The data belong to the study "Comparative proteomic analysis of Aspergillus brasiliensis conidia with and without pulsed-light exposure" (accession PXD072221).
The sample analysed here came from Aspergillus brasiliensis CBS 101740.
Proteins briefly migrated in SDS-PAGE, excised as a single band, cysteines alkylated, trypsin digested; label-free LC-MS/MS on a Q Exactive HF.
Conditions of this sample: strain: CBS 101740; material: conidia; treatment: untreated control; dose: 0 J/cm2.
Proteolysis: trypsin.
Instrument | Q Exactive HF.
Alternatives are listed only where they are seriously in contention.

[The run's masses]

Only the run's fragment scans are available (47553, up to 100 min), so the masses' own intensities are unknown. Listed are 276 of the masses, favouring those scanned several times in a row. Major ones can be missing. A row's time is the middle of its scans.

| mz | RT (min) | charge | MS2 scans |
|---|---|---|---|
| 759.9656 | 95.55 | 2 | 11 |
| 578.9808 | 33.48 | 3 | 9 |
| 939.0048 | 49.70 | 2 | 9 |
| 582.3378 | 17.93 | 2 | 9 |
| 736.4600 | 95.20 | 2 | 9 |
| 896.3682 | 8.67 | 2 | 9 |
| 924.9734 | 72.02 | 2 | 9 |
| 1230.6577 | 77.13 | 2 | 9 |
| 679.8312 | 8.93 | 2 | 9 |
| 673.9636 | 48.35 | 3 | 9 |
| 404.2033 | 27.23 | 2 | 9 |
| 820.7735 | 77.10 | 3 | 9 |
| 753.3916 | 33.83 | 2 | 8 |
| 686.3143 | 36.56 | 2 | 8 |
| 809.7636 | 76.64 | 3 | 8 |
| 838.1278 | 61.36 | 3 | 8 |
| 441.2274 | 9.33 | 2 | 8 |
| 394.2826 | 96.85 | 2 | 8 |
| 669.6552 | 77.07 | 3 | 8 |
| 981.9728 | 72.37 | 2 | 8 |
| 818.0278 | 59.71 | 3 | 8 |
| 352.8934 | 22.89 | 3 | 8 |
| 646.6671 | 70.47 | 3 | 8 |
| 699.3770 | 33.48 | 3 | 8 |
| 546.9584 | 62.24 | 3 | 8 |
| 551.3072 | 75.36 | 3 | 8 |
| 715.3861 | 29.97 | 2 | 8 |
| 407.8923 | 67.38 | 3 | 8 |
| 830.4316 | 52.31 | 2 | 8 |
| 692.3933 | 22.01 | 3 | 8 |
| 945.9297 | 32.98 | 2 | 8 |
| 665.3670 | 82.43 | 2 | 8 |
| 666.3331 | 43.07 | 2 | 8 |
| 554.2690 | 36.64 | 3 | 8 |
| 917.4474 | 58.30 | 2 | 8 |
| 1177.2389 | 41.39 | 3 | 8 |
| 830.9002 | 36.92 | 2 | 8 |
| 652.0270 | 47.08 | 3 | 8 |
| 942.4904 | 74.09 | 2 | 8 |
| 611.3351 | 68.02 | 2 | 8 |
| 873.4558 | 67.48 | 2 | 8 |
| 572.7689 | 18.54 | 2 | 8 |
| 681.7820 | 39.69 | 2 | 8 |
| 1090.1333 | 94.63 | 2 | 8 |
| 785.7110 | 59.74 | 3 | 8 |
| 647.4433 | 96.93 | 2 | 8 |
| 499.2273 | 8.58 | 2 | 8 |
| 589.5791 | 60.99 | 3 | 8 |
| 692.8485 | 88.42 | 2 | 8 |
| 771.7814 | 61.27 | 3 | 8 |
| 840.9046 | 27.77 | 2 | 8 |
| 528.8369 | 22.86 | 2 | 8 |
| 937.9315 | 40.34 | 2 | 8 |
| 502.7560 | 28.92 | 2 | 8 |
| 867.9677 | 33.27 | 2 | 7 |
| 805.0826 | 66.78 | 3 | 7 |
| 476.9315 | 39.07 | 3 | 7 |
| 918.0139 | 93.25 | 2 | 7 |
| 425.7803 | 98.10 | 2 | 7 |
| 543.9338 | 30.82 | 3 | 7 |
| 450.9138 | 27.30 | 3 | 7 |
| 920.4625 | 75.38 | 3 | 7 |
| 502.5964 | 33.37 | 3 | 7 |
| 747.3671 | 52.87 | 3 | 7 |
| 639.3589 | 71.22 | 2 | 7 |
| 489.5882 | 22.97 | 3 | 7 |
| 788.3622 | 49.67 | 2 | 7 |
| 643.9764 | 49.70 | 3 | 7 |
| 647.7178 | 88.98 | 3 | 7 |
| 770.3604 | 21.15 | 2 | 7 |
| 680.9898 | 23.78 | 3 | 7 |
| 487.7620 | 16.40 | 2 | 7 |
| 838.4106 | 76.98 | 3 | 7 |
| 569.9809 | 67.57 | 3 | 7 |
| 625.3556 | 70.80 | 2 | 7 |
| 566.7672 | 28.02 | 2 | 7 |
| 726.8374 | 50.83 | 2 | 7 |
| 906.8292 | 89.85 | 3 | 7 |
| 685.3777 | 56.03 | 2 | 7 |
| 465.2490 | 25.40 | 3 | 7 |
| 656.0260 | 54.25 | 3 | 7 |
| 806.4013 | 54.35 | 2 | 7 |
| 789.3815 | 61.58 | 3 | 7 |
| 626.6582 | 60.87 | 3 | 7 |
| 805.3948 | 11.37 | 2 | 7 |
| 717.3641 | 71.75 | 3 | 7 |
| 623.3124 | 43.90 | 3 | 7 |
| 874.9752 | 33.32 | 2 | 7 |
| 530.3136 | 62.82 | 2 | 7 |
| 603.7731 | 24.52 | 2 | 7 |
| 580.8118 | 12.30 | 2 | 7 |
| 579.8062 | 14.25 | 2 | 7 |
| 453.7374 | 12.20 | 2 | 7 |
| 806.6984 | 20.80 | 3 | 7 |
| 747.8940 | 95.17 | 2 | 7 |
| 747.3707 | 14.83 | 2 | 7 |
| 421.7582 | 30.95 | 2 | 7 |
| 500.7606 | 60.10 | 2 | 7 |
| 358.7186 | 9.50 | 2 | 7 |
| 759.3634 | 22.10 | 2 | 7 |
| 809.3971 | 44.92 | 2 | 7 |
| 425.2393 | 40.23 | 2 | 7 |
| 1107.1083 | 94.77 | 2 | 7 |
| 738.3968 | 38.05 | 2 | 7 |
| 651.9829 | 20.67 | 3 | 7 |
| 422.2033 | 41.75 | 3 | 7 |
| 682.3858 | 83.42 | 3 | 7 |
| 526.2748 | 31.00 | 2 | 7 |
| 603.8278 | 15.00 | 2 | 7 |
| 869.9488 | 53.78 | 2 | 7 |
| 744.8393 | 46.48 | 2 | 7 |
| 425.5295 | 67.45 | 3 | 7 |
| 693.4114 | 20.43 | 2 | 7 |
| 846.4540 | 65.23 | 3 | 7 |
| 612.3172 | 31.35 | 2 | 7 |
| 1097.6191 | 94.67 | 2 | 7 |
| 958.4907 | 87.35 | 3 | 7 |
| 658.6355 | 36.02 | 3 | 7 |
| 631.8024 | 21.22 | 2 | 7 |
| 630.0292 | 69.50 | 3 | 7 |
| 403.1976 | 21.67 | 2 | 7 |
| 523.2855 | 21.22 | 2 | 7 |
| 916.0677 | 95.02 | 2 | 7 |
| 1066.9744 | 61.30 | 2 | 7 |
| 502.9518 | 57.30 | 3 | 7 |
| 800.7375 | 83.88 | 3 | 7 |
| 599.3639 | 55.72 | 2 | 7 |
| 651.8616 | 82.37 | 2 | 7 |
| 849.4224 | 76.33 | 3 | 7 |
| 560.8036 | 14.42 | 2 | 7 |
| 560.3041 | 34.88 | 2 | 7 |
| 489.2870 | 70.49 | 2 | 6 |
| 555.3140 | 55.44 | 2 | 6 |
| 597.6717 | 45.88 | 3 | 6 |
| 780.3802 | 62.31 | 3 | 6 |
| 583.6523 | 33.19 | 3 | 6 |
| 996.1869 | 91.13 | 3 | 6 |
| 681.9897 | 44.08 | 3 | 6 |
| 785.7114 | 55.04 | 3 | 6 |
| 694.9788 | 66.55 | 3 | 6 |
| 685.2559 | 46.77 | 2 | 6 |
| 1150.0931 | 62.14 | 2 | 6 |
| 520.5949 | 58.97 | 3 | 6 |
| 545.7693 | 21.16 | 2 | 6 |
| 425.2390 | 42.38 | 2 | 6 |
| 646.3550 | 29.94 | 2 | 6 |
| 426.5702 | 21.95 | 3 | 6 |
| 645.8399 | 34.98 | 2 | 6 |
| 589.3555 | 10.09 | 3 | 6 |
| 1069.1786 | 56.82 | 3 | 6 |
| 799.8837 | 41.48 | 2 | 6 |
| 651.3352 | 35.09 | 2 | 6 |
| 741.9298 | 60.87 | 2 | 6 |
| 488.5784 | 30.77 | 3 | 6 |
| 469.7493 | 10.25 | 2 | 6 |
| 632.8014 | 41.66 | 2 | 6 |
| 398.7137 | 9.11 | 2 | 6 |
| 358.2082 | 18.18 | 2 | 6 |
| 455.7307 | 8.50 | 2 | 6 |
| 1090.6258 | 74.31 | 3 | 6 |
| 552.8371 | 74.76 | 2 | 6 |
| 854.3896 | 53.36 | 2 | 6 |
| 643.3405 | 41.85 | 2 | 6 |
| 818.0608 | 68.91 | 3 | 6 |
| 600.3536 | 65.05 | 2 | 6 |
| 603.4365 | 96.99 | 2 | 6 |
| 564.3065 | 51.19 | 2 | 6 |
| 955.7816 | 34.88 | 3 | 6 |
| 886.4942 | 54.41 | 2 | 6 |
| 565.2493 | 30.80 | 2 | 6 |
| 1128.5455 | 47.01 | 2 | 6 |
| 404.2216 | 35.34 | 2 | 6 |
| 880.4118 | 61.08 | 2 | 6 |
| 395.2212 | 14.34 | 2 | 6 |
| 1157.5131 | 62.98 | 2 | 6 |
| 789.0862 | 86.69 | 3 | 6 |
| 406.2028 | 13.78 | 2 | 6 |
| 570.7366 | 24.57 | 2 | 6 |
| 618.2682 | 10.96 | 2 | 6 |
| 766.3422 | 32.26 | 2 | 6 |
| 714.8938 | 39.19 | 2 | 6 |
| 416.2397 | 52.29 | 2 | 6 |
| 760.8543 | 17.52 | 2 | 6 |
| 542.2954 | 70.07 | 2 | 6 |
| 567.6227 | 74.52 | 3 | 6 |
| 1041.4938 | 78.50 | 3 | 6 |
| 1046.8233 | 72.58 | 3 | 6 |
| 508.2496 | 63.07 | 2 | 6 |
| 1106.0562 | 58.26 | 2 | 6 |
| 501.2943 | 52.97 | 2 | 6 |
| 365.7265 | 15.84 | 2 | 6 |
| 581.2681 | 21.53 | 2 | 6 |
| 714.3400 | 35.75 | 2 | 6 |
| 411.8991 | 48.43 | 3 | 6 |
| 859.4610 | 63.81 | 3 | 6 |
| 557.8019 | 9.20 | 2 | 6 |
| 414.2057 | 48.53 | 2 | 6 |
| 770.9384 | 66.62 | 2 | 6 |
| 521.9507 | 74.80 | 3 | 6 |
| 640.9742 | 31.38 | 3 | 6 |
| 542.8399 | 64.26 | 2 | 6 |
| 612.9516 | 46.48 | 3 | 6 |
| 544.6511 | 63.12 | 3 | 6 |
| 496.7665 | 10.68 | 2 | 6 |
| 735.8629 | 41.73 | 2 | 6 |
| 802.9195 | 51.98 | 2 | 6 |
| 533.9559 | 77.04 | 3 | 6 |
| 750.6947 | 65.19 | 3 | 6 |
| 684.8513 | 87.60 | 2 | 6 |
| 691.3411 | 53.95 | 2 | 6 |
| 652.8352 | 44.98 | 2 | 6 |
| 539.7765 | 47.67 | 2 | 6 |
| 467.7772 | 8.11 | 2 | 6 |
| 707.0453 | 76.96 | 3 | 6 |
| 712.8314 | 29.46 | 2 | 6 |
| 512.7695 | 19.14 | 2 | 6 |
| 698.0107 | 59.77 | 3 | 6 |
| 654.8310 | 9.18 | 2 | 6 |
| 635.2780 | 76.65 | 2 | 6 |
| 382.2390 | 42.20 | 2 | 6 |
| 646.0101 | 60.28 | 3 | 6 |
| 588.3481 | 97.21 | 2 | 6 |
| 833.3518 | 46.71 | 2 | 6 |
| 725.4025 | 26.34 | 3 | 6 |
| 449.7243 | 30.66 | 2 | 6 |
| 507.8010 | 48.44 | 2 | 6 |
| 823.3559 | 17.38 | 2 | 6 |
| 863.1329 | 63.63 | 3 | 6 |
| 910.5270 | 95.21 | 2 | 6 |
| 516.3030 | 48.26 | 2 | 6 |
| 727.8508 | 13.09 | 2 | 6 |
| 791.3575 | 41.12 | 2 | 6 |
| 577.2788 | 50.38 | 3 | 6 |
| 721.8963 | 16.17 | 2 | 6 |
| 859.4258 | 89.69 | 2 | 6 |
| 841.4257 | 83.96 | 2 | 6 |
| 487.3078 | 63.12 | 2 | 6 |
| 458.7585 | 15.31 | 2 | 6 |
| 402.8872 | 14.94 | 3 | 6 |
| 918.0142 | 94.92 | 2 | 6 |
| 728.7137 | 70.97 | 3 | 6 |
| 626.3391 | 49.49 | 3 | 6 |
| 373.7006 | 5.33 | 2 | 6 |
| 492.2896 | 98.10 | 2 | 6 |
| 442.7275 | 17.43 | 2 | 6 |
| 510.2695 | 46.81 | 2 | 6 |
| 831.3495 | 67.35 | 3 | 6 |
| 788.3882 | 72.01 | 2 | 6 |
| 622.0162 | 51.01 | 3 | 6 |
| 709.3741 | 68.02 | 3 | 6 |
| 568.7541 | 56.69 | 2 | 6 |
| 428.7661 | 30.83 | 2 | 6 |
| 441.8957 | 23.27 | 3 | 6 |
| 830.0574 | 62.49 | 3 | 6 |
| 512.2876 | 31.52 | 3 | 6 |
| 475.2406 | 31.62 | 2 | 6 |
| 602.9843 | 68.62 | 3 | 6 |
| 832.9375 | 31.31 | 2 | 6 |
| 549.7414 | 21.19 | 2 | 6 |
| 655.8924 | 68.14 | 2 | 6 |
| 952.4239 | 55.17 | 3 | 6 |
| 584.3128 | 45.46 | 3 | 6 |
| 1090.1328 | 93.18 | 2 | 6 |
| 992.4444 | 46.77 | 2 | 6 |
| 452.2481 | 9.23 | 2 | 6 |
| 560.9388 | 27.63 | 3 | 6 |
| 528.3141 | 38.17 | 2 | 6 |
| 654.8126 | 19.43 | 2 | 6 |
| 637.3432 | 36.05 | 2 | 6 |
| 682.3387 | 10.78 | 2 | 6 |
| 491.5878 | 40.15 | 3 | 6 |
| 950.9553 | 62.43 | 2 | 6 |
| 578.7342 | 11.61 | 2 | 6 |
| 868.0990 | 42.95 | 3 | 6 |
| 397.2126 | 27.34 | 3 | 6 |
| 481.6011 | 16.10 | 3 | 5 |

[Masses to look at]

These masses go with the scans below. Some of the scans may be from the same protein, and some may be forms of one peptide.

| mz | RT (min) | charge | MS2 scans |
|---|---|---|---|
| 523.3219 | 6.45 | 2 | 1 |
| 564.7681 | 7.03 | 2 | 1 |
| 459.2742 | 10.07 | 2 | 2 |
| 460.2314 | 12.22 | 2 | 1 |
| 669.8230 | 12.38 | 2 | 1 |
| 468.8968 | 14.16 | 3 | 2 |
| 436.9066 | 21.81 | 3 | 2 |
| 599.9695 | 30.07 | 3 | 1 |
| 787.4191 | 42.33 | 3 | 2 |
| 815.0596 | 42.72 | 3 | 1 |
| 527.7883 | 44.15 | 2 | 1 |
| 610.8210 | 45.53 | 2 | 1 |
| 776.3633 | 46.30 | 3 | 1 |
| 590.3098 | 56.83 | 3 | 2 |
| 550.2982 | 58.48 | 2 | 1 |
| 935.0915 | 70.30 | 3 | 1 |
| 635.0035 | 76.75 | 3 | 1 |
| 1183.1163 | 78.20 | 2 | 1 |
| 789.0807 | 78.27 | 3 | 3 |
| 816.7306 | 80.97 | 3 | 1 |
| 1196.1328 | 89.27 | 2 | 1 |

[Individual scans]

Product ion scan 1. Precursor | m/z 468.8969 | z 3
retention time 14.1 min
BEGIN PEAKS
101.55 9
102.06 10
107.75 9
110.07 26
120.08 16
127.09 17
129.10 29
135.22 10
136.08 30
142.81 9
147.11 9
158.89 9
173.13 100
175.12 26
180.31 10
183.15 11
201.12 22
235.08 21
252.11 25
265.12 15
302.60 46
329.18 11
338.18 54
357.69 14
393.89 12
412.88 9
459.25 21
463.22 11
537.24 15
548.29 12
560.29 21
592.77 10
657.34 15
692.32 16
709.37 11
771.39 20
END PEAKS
Sequence: NHDIGPGGPTHFR 99%
Marked peaks: 175.12: y1; 459.25: y3; 560.29: y4; 657.34: y5; 329.18: y5++; 357.69: y6++; 771.39: y7; 252.11: b2; 537.24: b5; 235.08: b2-NH3; 463.22: p-NH3+++; 110.07: imm. H; 120.08: imm. F

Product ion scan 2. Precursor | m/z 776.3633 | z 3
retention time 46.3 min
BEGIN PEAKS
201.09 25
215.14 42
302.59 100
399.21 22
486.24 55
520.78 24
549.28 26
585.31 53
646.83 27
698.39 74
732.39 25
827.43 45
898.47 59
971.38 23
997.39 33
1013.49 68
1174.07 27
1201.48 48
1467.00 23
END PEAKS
Sequence: EIEAHC[Carbamidomethyl]EQFGLDAELVSHSR 90%
Marked peaks: 399.21: y3; 486.24: y4; 585.31: y5; 698.39: y6; 827.43: y7; 898.47: y8; 1013.49: y9; 997.39: b8; 1201.48: b10; 215.14: a2; 201.09: EA internal

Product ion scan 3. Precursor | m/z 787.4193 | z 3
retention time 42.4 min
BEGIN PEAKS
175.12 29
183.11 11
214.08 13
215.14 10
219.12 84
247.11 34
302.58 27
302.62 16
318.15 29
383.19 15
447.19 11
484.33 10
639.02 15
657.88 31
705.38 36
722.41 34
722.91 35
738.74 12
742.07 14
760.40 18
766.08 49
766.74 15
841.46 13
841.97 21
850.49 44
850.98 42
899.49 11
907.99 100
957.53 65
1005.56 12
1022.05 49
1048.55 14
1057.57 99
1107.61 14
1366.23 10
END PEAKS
Sequence: M[Oxidation]VAEVDQKEALASGQFRPLVR 90%
Marked peaks: 175.12: y1; 484.33: y4; 657.88: y12++; 722.41: y13++; 850.49: y15++; 907.99: y16++; 957.53: y17++; 1022.05: y18++; 1057.57: y19++; 705.38: y19+++; 247.11: b2; 318.15: b3; 447.19: b4; 841.97: y15-NH3++; 899.49: y16-NH3++; 1048.55: y19-H2O++; 183.11: b2-CH4SO; 383.19: b4-CH4SO; 219.12: a2; 766.08: p-CH4SO+++; 722.91: y13++ M+1

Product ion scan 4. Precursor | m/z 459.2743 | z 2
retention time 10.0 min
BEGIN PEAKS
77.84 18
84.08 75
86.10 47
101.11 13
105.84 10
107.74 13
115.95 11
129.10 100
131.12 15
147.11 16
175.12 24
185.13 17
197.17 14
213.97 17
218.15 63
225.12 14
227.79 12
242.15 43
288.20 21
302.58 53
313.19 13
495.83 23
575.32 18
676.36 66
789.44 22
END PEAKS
Sequence: KLTSAELR 99%
Marked peaks: 175.12: y1; 288.20: y2; 575.32: y5; 676.36: y6; 789.44: y7; 242.15: b5-H2O++; 101.11: a1; 84.08: imm. K-NH3; 86.10: imm. L/I

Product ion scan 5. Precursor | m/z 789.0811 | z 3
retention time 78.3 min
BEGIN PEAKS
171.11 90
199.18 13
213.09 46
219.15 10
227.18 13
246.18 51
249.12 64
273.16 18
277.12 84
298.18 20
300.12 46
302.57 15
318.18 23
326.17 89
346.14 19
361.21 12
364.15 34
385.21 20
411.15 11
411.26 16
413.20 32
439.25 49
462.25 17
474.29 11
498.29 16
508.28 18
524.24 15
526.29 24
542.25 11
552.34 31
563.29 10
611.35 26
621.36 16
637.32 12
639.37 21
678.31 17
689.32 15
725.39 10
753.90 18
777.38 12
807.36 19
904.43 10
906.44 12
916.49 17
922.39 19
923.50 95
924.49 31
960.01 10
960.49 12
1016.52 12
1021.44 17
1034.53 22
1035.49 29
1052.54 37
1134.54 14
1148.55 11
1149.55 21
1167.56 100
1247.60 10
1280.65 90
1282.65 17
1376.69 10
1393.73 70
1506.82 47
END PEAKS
Sequence: AVFESPDILLLDEPTNHLDVK 99%
Marked peaks: 246.18: y2; 361.21: y3; 474.29: y4; 611.35: y5; 725.39: y6; 923.50: y8; 462.25: y8++; 1052.54: y9; 1167.56: y10; 1280.65: y11; 1393.73: y12; 1506.82: y13; 753.90: y13++; 916.49: y16++; 960.01: y17++; 171.11: b2; 318.18: b3; 1034.53: y9-H2O; 1149.55: y10-H2O; 1376.69: y12-NH3; 199.18: IL-CO internal; 213.09: PD internal; 227.18: IL internal; 249.12: FE-CO internal; 277.12: FE internal; 300.12: SPD internal; 326.17: PDI internal; 346.14: FES-H2O internal; 364.15: FES internal; 413.20: SPDI internal; 439.25: PDIL internal; 552.34: PDILL internal; 563.29: PTNHL internal

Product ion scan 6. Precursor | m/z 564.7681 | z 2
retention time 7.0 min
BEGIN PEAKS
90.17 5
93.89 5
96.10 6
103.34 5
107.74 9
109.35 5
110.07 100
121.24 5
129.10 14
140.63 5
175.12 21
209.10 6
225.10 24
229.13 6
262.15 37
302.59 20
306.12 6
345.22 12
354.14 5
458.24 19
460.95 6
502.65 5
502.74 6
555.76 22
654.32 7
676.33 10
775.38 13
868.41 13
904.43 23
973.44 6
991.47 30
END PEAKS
Sequence: HSEVSEDVAR 99%
Marked peaks: 175.12: y1; 345.22: y3; 676.33: y6; 775.38: y7; 904.43: y8; 991.47: y9; 225.10: b2; 354.14: b3; 229.13: y2-NH3; 973.44: y9-H2O; 555.76: p-H2O++; 110.07: imm. H

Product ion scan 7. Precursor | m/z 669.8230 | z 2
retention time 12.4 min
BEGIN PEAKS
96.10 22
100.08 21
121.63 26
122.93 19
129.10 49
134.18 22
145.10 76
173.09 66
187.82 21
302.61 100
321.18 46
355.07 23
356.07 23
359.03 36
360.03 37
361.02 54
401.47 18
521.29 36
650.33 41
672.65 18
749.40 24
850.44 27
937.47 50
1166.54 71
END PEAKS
Sequence: ATGGDSTVETVSSK 99%
Marked peaks: 321.18: y3; 521.29: y5; 650.33: y6; 749.40: y7; 850.44: y8; 937.47: y9; 1166.54: y12; 173.09: b2; 129.10: y1-H2O; 145.10: a2

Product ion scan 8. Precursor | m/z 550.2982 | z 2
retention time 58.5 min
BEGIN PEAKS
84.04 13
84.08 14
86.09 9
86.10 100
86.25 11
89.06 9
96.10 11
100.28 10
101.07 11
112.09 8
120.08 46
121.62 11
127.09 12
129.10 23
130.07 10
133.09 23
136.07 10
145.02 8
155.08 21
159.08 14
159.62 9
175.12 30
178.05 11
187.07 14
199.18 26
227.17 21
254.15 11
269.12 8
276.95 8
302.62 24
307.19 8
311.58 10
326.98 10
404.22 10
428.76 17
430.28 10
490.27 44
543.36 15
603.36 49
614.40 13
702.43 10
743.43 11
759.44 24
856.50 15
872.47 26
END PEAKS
Sequence: DAGPGVLPAFR 99%
Marked peaks: 175.12: y1; 490.27: y4; 603.36: y5; 702.43: y6; 759.44: y7; 856.50: y8; 428.76: y8++; 187.07: b2; 159.08: a2; 127.09: GP-CO internal; 155.08: GP internal; 254.15: PGV internal; 86.10: imm. L/I; 112.09: imm. R-NH3; 120.08: imm. F

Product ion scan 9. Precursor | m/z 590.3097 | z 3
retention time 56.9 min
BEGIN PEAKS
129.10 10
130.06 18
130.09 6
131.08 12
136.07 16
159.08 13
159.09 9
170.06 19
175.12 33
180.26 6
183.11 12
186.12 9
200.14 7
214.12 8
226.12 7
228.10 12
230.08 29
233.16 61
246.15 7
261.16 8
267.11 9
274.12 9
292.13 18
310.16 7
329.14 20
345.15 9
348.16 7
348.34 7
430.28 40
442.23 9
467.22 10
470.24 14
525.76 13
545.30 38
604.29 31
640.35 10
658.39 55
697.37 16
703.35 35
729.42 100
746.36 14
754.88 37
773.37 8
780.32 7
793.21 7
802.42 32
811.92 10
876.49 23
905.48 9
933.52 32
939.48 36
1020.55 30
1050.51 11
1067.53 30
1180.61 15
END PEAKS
Sequence: FLDNVIQHVVHYER 99%
Marked peaks: 175.12: y1; 467.22: y3; 604.29: y4; 703.35: y5; 802.42: y6; 939.48: y7; 470.24: y7++; 1067.53: y8; 1180.61: y9; 640.35: y10++; 697.37: y11++; 754.88: y12++; 261.16: b2; 1050.51: y8-NH3; 525.76: y8-NH3++; 746.36: y12-NH3++; 233.16: a2; 329.14: DNV internal; 442.23: LDNV internal; 136.07: imm. Y

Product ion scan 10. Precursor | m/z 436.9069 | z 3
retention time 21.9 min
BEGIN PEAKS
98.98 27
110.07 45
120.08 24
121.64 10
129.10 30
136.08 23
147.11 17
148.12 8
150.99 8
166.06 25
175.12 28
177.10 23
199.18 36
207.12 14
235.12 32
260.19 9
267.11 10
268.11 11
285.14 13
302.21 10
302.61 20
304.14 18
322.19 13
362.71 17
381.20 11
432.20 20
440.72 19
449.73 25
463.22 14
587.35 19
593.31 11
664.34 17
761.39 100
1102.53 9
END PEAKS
Sequence: LLSPHPAGTYPR 90%
Marked peaks: 175.12: y1; 593.31: y5; 664.34: y6; 761.39: y7; 381.20: y7++; 449.73: y8++; 440.72: y8-H2O++; 199.18: a2; 207.12: PH-CO internal; 235.12: PH internal; 110.07: imm. H; 136.08: imm. Y

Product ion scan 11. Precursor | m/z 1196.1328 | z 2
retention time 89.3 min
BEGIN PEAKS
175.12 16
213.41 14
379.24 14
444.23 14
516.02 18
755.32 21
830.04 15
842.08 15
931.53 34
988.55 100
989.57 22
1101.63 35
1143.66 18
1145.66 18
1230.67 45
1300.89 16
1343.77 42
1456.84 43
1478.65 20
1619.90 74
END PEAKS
Sequence: GTGDIDNVYLLEIGPGTVLAAFR 90%
Marked peaks: 175.12: y1; 931.53: y9; 988.55: y10; 1101.63: y11; 1230.67: y12; 1343.77: y13; 1456.84: y14; 1619.90: y15; 755.32: b8-NH3

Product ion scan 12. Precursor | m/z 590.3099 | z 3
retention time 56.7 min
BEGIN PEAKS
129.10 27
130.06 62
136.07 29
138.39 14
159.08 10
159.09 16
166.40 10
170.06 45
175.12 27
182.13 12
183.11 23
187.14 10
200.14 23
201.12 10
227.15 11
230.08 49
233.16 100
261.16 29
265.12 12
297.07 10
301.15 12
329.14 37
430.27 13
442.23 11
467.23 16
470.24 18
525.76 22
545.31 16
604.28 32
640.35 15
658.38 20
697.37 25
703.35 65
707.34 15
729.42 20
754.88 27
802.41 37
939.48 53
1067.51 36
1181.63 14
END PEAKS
Same precursor as scan 9 and at about the same time. Shared peaks include scan 9's y4, y5, y6, y7, y7++, y10++, y11++ and y12++.
Sequence: FLDNVIQHVVHYER 99%
Marked peaks: 175.12: y1; 467.23: y3; 604.28: y4; 703.35: y5; 802.41: y6; 939.48: y7; 470.24: y7++; 640.35: y10++; 697.37: y11++; 754.88: y12++; 261.16: b2; 525.76: y8-NH3++; 233.16: a2; 230.08: DN internal; 329.14: DNV internal; 442.23: LDNV internal; 136.07: imm. Y

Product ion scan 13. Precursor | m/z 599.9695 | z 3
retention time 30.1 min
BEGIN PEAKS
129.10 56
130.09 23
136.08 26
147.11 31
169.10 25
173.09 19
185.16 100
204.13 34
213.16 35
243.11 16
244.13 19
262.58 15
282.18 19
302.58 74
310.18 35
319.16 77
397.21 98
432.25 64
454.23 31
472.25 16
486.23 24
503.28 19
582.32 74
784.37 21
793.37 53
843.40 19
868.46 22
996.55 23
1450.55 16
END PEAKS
Sequence: IVTDEDEKAMDKIYK 90%
Marked peaks: 147.11: y1; 310.18: y2; 868.46: y7; 996.55: y8; 793.37: y13++; 213.16: b2; 129.10: y1-H2O; 130.09: y1-NH3; 784.37: y13-H2O++; 185.16: a2; 136.08: imm. Y

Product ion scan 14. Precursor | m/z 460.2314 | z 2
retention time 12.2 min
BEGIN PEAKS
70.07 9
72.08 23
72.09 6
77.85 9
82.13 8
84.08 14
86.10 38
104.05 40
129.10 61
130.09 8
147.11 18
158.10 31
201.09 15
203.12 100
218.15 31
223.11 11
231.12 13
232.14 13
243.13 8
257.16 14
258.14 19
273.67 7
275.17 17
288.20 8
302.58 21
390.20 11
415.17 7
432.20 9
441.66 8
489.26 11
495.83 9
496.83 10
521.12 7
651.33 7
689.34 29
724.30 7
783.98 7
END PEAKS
Sequence: MVAEVDQK 99%
Marked peaks: 147.11: y1; 275.17: y2; 390.20: y3; 489.26: y4; 689.34: y6; 231.12: b2; 129.10: y1-H2O; 130.09: y1-NH3; 257.16: y2-H2O; 258.14: y2-NH3; 203.12: a2; 201.09: AE internal; 72.08: imm. V; 84.08: imm. K-NH3; 104.05: imm. M

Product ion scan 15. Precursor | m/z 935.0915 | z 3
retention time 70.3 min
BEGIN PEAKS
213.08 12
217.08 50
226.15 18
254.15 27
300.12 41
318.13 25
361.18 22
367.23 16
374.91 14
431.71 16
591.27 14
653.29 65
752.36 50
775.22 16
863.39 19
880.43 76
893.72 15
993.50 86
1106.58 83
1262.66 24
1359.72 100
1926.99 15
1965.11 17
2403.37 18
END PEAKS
Sequence: no confident match

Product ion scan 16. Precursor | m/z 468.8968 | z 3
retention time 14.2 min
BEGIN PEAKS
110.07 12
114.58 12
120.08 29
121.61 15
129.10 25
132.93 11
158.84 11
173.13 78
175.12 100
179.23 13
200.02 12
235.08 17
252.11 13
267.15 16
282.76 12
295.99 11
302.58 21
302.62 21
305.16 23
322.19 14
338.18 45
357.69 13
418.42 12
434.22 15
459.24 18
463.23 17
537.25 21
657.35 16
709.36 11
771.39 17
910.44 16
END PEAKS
Same precursor as scan 1 and at about the same time. Shared peaks include scan 1's b2, b5, y1, y3, y5, y6++ and y7.
Sequence: NHDIGPGGPTHFR 99%
Marked peaks: 175.12: y1; 322.19: y2; 459.24: y3; 657.35: y5; 357.69: y6++; 771.39: y7; 463.23: y9++; 252.11: b2; 537.25: b5; 305.16: y2-NH3; 235.08: b2-NH3; 110.07: imm. H; 120.08: imm. F

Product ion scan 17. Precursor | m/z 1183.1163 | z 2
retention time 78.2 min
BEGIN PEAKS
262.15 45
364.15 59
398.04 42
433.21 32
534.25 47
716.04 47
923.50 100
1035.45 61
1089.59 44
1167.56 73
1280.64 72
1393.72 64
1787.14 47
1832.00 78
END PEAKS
Same neutral mass as scan 5, in a different charge state and at about the same time. The peaks in common include that scan's y8, y10, y11 and y12.
Sequence: AVFESPDILLLDEPTNHLDVK 90%
Marked peaks: 923.50: y8; 1167.56: y10; 1280.64: y11; 1393.72: y12; 1832.00: y16; 534.25: b5; 364.15: FES internal

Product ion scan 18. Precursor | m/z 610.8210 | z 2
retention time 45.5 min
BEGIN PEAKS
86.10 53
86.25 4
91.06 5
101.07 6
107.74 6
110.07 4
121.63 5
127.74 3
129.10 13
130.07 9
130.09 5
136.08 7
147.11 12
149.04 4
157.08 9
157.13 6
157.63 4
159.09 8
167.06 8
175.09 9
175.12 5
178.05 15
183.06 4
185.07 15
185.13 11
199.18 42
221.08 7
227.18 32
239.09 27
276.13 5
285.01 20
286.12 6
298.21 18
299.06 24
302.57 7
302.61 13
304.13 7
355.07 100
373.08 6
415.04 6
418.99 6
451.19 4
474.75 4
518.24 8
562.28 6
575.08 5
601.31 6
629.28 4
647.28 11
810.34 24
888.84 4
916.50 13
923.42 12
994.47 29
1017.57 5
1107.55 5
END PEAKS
Sequence: LLALYEC[Carbamidomethyl]GGPK 99%
Marked peaks: 147.11: y1; 518.24: y5; 647.28: y6; 810.34: y7; 923.42: y8; 994.47: y9; 1107.55: y10; 227.18: b2; 298.21: b3; 129.10: y1-H2O; 130.09: y1-NH3; 629.28: y6-H2O; 199.18: a2; 86.10: imm. L/I; 136.08: imm. Y

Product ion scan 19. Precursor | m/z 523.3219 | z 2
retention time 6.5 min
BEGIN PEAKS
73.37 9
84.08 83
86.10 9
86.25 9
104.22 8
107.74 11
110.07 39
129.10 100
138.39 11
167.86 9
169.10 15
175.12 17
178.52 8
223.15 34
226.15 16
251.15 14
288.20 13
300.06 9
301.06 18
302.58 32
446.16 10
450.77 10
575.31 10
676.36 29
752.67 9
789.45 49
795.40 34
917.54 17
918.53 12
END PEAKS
Relative to scan 4, this peptide measures about 128.10 Da heavier. Shared peaks include that scan's y1, y2, y5, y6 and y7.
Sequence: KKLTSAELR 99%
Marked peaks: 175.12: y1; 288.20: y2; 575.31: y5; 676.36: y6; 789.45: y7; 917.54: y8; 450.77: y8-NH3++; 84.08: imm. K-NH3; 86.10: imm. L/I

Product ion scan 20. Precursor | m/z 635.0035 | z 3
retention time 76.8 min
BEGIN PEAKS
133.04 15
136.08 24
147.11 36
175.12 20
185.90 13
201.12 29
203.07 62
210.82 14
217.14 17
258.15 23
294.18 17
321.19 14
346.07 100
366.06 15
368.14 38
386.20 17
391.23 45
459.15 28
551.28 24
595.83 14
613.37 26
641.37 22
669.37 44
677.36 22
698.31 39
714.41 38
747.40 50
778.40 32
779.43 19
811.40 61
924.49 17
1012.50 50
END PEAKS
Sequence: IRNEGVLDDLTM[Oxidation]EILR 90%
Marked peaks: 175.12: y1; 677.36: y5; 669.37: b6; 1012.50: b9; 613.37: y5-CH4SO; 641.37: a6

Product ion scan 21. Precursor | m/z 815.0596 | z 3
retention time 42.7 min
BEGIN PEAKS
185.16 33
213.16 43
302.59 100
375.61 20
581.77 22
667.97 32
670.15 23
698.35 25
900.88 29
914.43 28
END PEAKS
Sequence: VLMVSISHDNGQTFTDHGEISR 60%
Marked peaks: 698.35: y6; 914.43: y8; 581.77: y10++; 900.88: y16++; 213.16: b2; 185.16: a2

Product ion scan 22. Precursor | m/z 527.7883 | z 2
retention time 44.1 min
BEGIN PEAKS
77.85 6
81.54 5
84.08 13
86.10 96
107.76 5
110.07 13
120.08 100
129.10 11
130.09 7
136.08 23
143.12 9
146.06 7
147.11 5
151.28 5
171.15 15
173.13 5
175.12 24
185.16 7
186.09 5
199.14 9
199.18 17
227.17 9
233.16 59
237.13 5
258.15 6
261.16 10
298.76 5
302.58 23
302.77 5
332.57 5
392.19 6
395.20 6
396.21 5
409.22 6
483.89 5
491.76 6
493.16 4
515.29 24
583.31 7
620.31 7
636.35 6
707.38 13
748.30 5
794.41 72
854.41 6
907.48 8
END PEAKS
Sequence: FLSANLYAR 99%
Marked peaks: 175.12: y1; 409.22: y3; 636.35: y5; 707.38: y6; 794.41: y7; 907.48: y8; 261.16: b2; 392.19: y3-NH3; 233.16: a2; 186.09: AN internal; 86.10: imm. L/I; 120.08: imm. F; 136.08: imm. Y

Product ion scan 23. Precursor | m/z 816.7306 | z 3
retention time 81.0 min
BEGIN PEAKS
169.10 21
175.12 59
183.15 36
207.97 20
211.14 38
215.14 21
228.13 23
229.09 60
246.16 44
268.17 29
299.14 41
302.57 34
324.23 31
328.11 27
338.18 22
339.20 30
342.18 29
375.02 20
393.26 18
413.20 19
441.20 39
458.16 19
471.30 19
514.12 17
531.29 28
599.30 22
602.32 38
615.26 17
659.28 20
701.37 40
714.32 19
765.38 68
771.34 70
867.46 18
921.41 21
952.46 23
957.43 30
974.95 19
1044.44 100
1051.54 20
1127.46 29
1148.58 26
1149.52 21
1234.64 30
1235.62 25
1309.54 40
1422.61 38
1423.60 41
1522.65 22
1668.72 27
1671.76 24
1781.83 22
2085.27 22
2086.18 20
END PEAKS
Sequence: VAPAVPEIYEEEENIYAAVDAR 90%
Marked peaks: 175.12: y1; 246.16: y2; 531.29: y5; 602.32: y6; 765.38: y7; 1671.76: y14; 957.43: y16++; 268.17: b3; 339.20: b4; 1051.54: b10-H2O

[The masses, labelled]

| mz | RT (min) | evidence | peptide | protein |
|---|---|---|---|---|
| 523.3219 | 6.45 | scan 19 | KKLTSAELR | ABC transporter domain-containing protein (A0A1L9UKX1) |
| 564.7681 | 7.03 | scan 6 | HSEVSEDVAR | Coatomer subunit beta (A0A1L9UQ15) |
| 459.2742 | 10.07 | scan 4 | KLTSAELR | ABC transporter domain-containing protein (A0A1L9UKX1) |
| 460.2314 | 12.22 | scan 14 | MVAEVDQK | ABC transporter domain-containing protein (A0A1L9UKX1) |
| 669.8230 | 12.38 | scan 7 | ATGGDSTVETVSSK | Coatomer subunit beta (A0A1L9UQ15) |
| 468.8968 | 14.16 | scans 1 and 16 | NHDIGPGGPTHFR | Sialidase domain-containing protein (A0A1L9UZ85) |
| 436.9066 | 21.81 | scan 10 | LLSPHPAGTYPR | Sialidase domain-containing protein (A0A1L9UZ85) |
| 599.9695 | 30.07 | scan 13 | IVTDEDEKAMDKIYK | ABC transporter domain-containing protein (A0A1L9UKX1) |
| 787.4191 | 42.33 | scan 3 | M[Oxidation]VAEVDQKEALASGQFRPLVR | ABC transporter domain-containing protein (A0A1L9UKX1) |
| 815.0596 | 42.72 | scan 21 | VLMVSISHDNGQTFTDHGEISR (uncertain) | Sialidase domain-containing protein (A0A1L9UZ85), if the peptide is right |
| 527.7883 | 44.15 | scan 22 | FLSANLYAR | Coatomer subunit beta (A0A1L9UQ15) |
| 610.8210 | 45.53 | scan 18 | LLALYEC[Carbamidomethyl]GGPK | Sialidase domain-containing protein (A0A1L9UZ85) |
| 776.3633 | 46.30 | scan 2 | EIEAHC[Carbamidomethyl]EQFGLDAELVSHSR | ABC transporter domain-containing protein (A0A1L9UKX1) |
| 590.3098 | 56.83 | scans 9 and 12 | FLDNVIQHVVHYER | ABC transporter domain-containing protein (A0A1L9UKX1) |
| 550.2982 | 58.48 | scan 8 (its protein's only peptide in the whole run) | DAGPGVLPAFR | Serine hydrolase domain-containing protein (A0A1L9U9P8) (rests on one peptide) |
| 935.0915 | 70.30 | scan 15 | unknown | - |
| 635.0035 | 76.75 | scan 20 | IRNEGVLDDLTM[Oxidation]EILR | Coatomer subunit beta (A0A1L9UQ15) |
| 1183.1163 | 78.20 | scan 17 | AVFESPDILLLDEPTNHLDVK | ABC transporter domain-containing protein (A0A1L9UKX1) |
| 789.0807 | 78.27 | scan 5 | AVFESPDILLLDEPTNHLDVK | ABC transporter domain-containing protein (A0A1L9UKX1) |
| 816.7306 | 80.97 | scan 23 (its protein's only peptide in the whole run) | VAPAVPEIYEEEENIYAAVDAR | Uncharacterized protein (A0A1L9UW48) (rests on one peptide) |
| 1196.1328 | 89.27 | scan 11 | GTGDIDNVYLLEIGPGTVLAAFR | Sialidase domain-containing protein (A0A1L9UZ85) |

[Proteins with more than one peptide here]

- Scans 1, 10, 11, 16 and 18: 4 peptides of Sialidase domain-containing protein (ASPBRDRAFT_50009, A0A1L9UZ85). These scans cover residues 53-64, 109-144 and 360-370 of its 378 residues. Scan 21 may belong here too.
- Scans 2, 3, 4, 5, 9, 12, 13, 14, 17 and 19: 8 peptides of ABC transporter domain-containing protein (ASPBRDRAFT_29354, A0A1L9UKX1). These scans cover residues 580-600, 625-638, 798-812, 875-895, 897-916 and 1034-1042 of its 1064 residues.
- Scans 6, 7, 20 and 22: 4 peptides of Coatomer subunit beta (ASPBRDRAFT_174744, A0A1L9UQ15). These scans cover residues 310-325, 580-589, 707-720 and 897-905 of its 955 residues.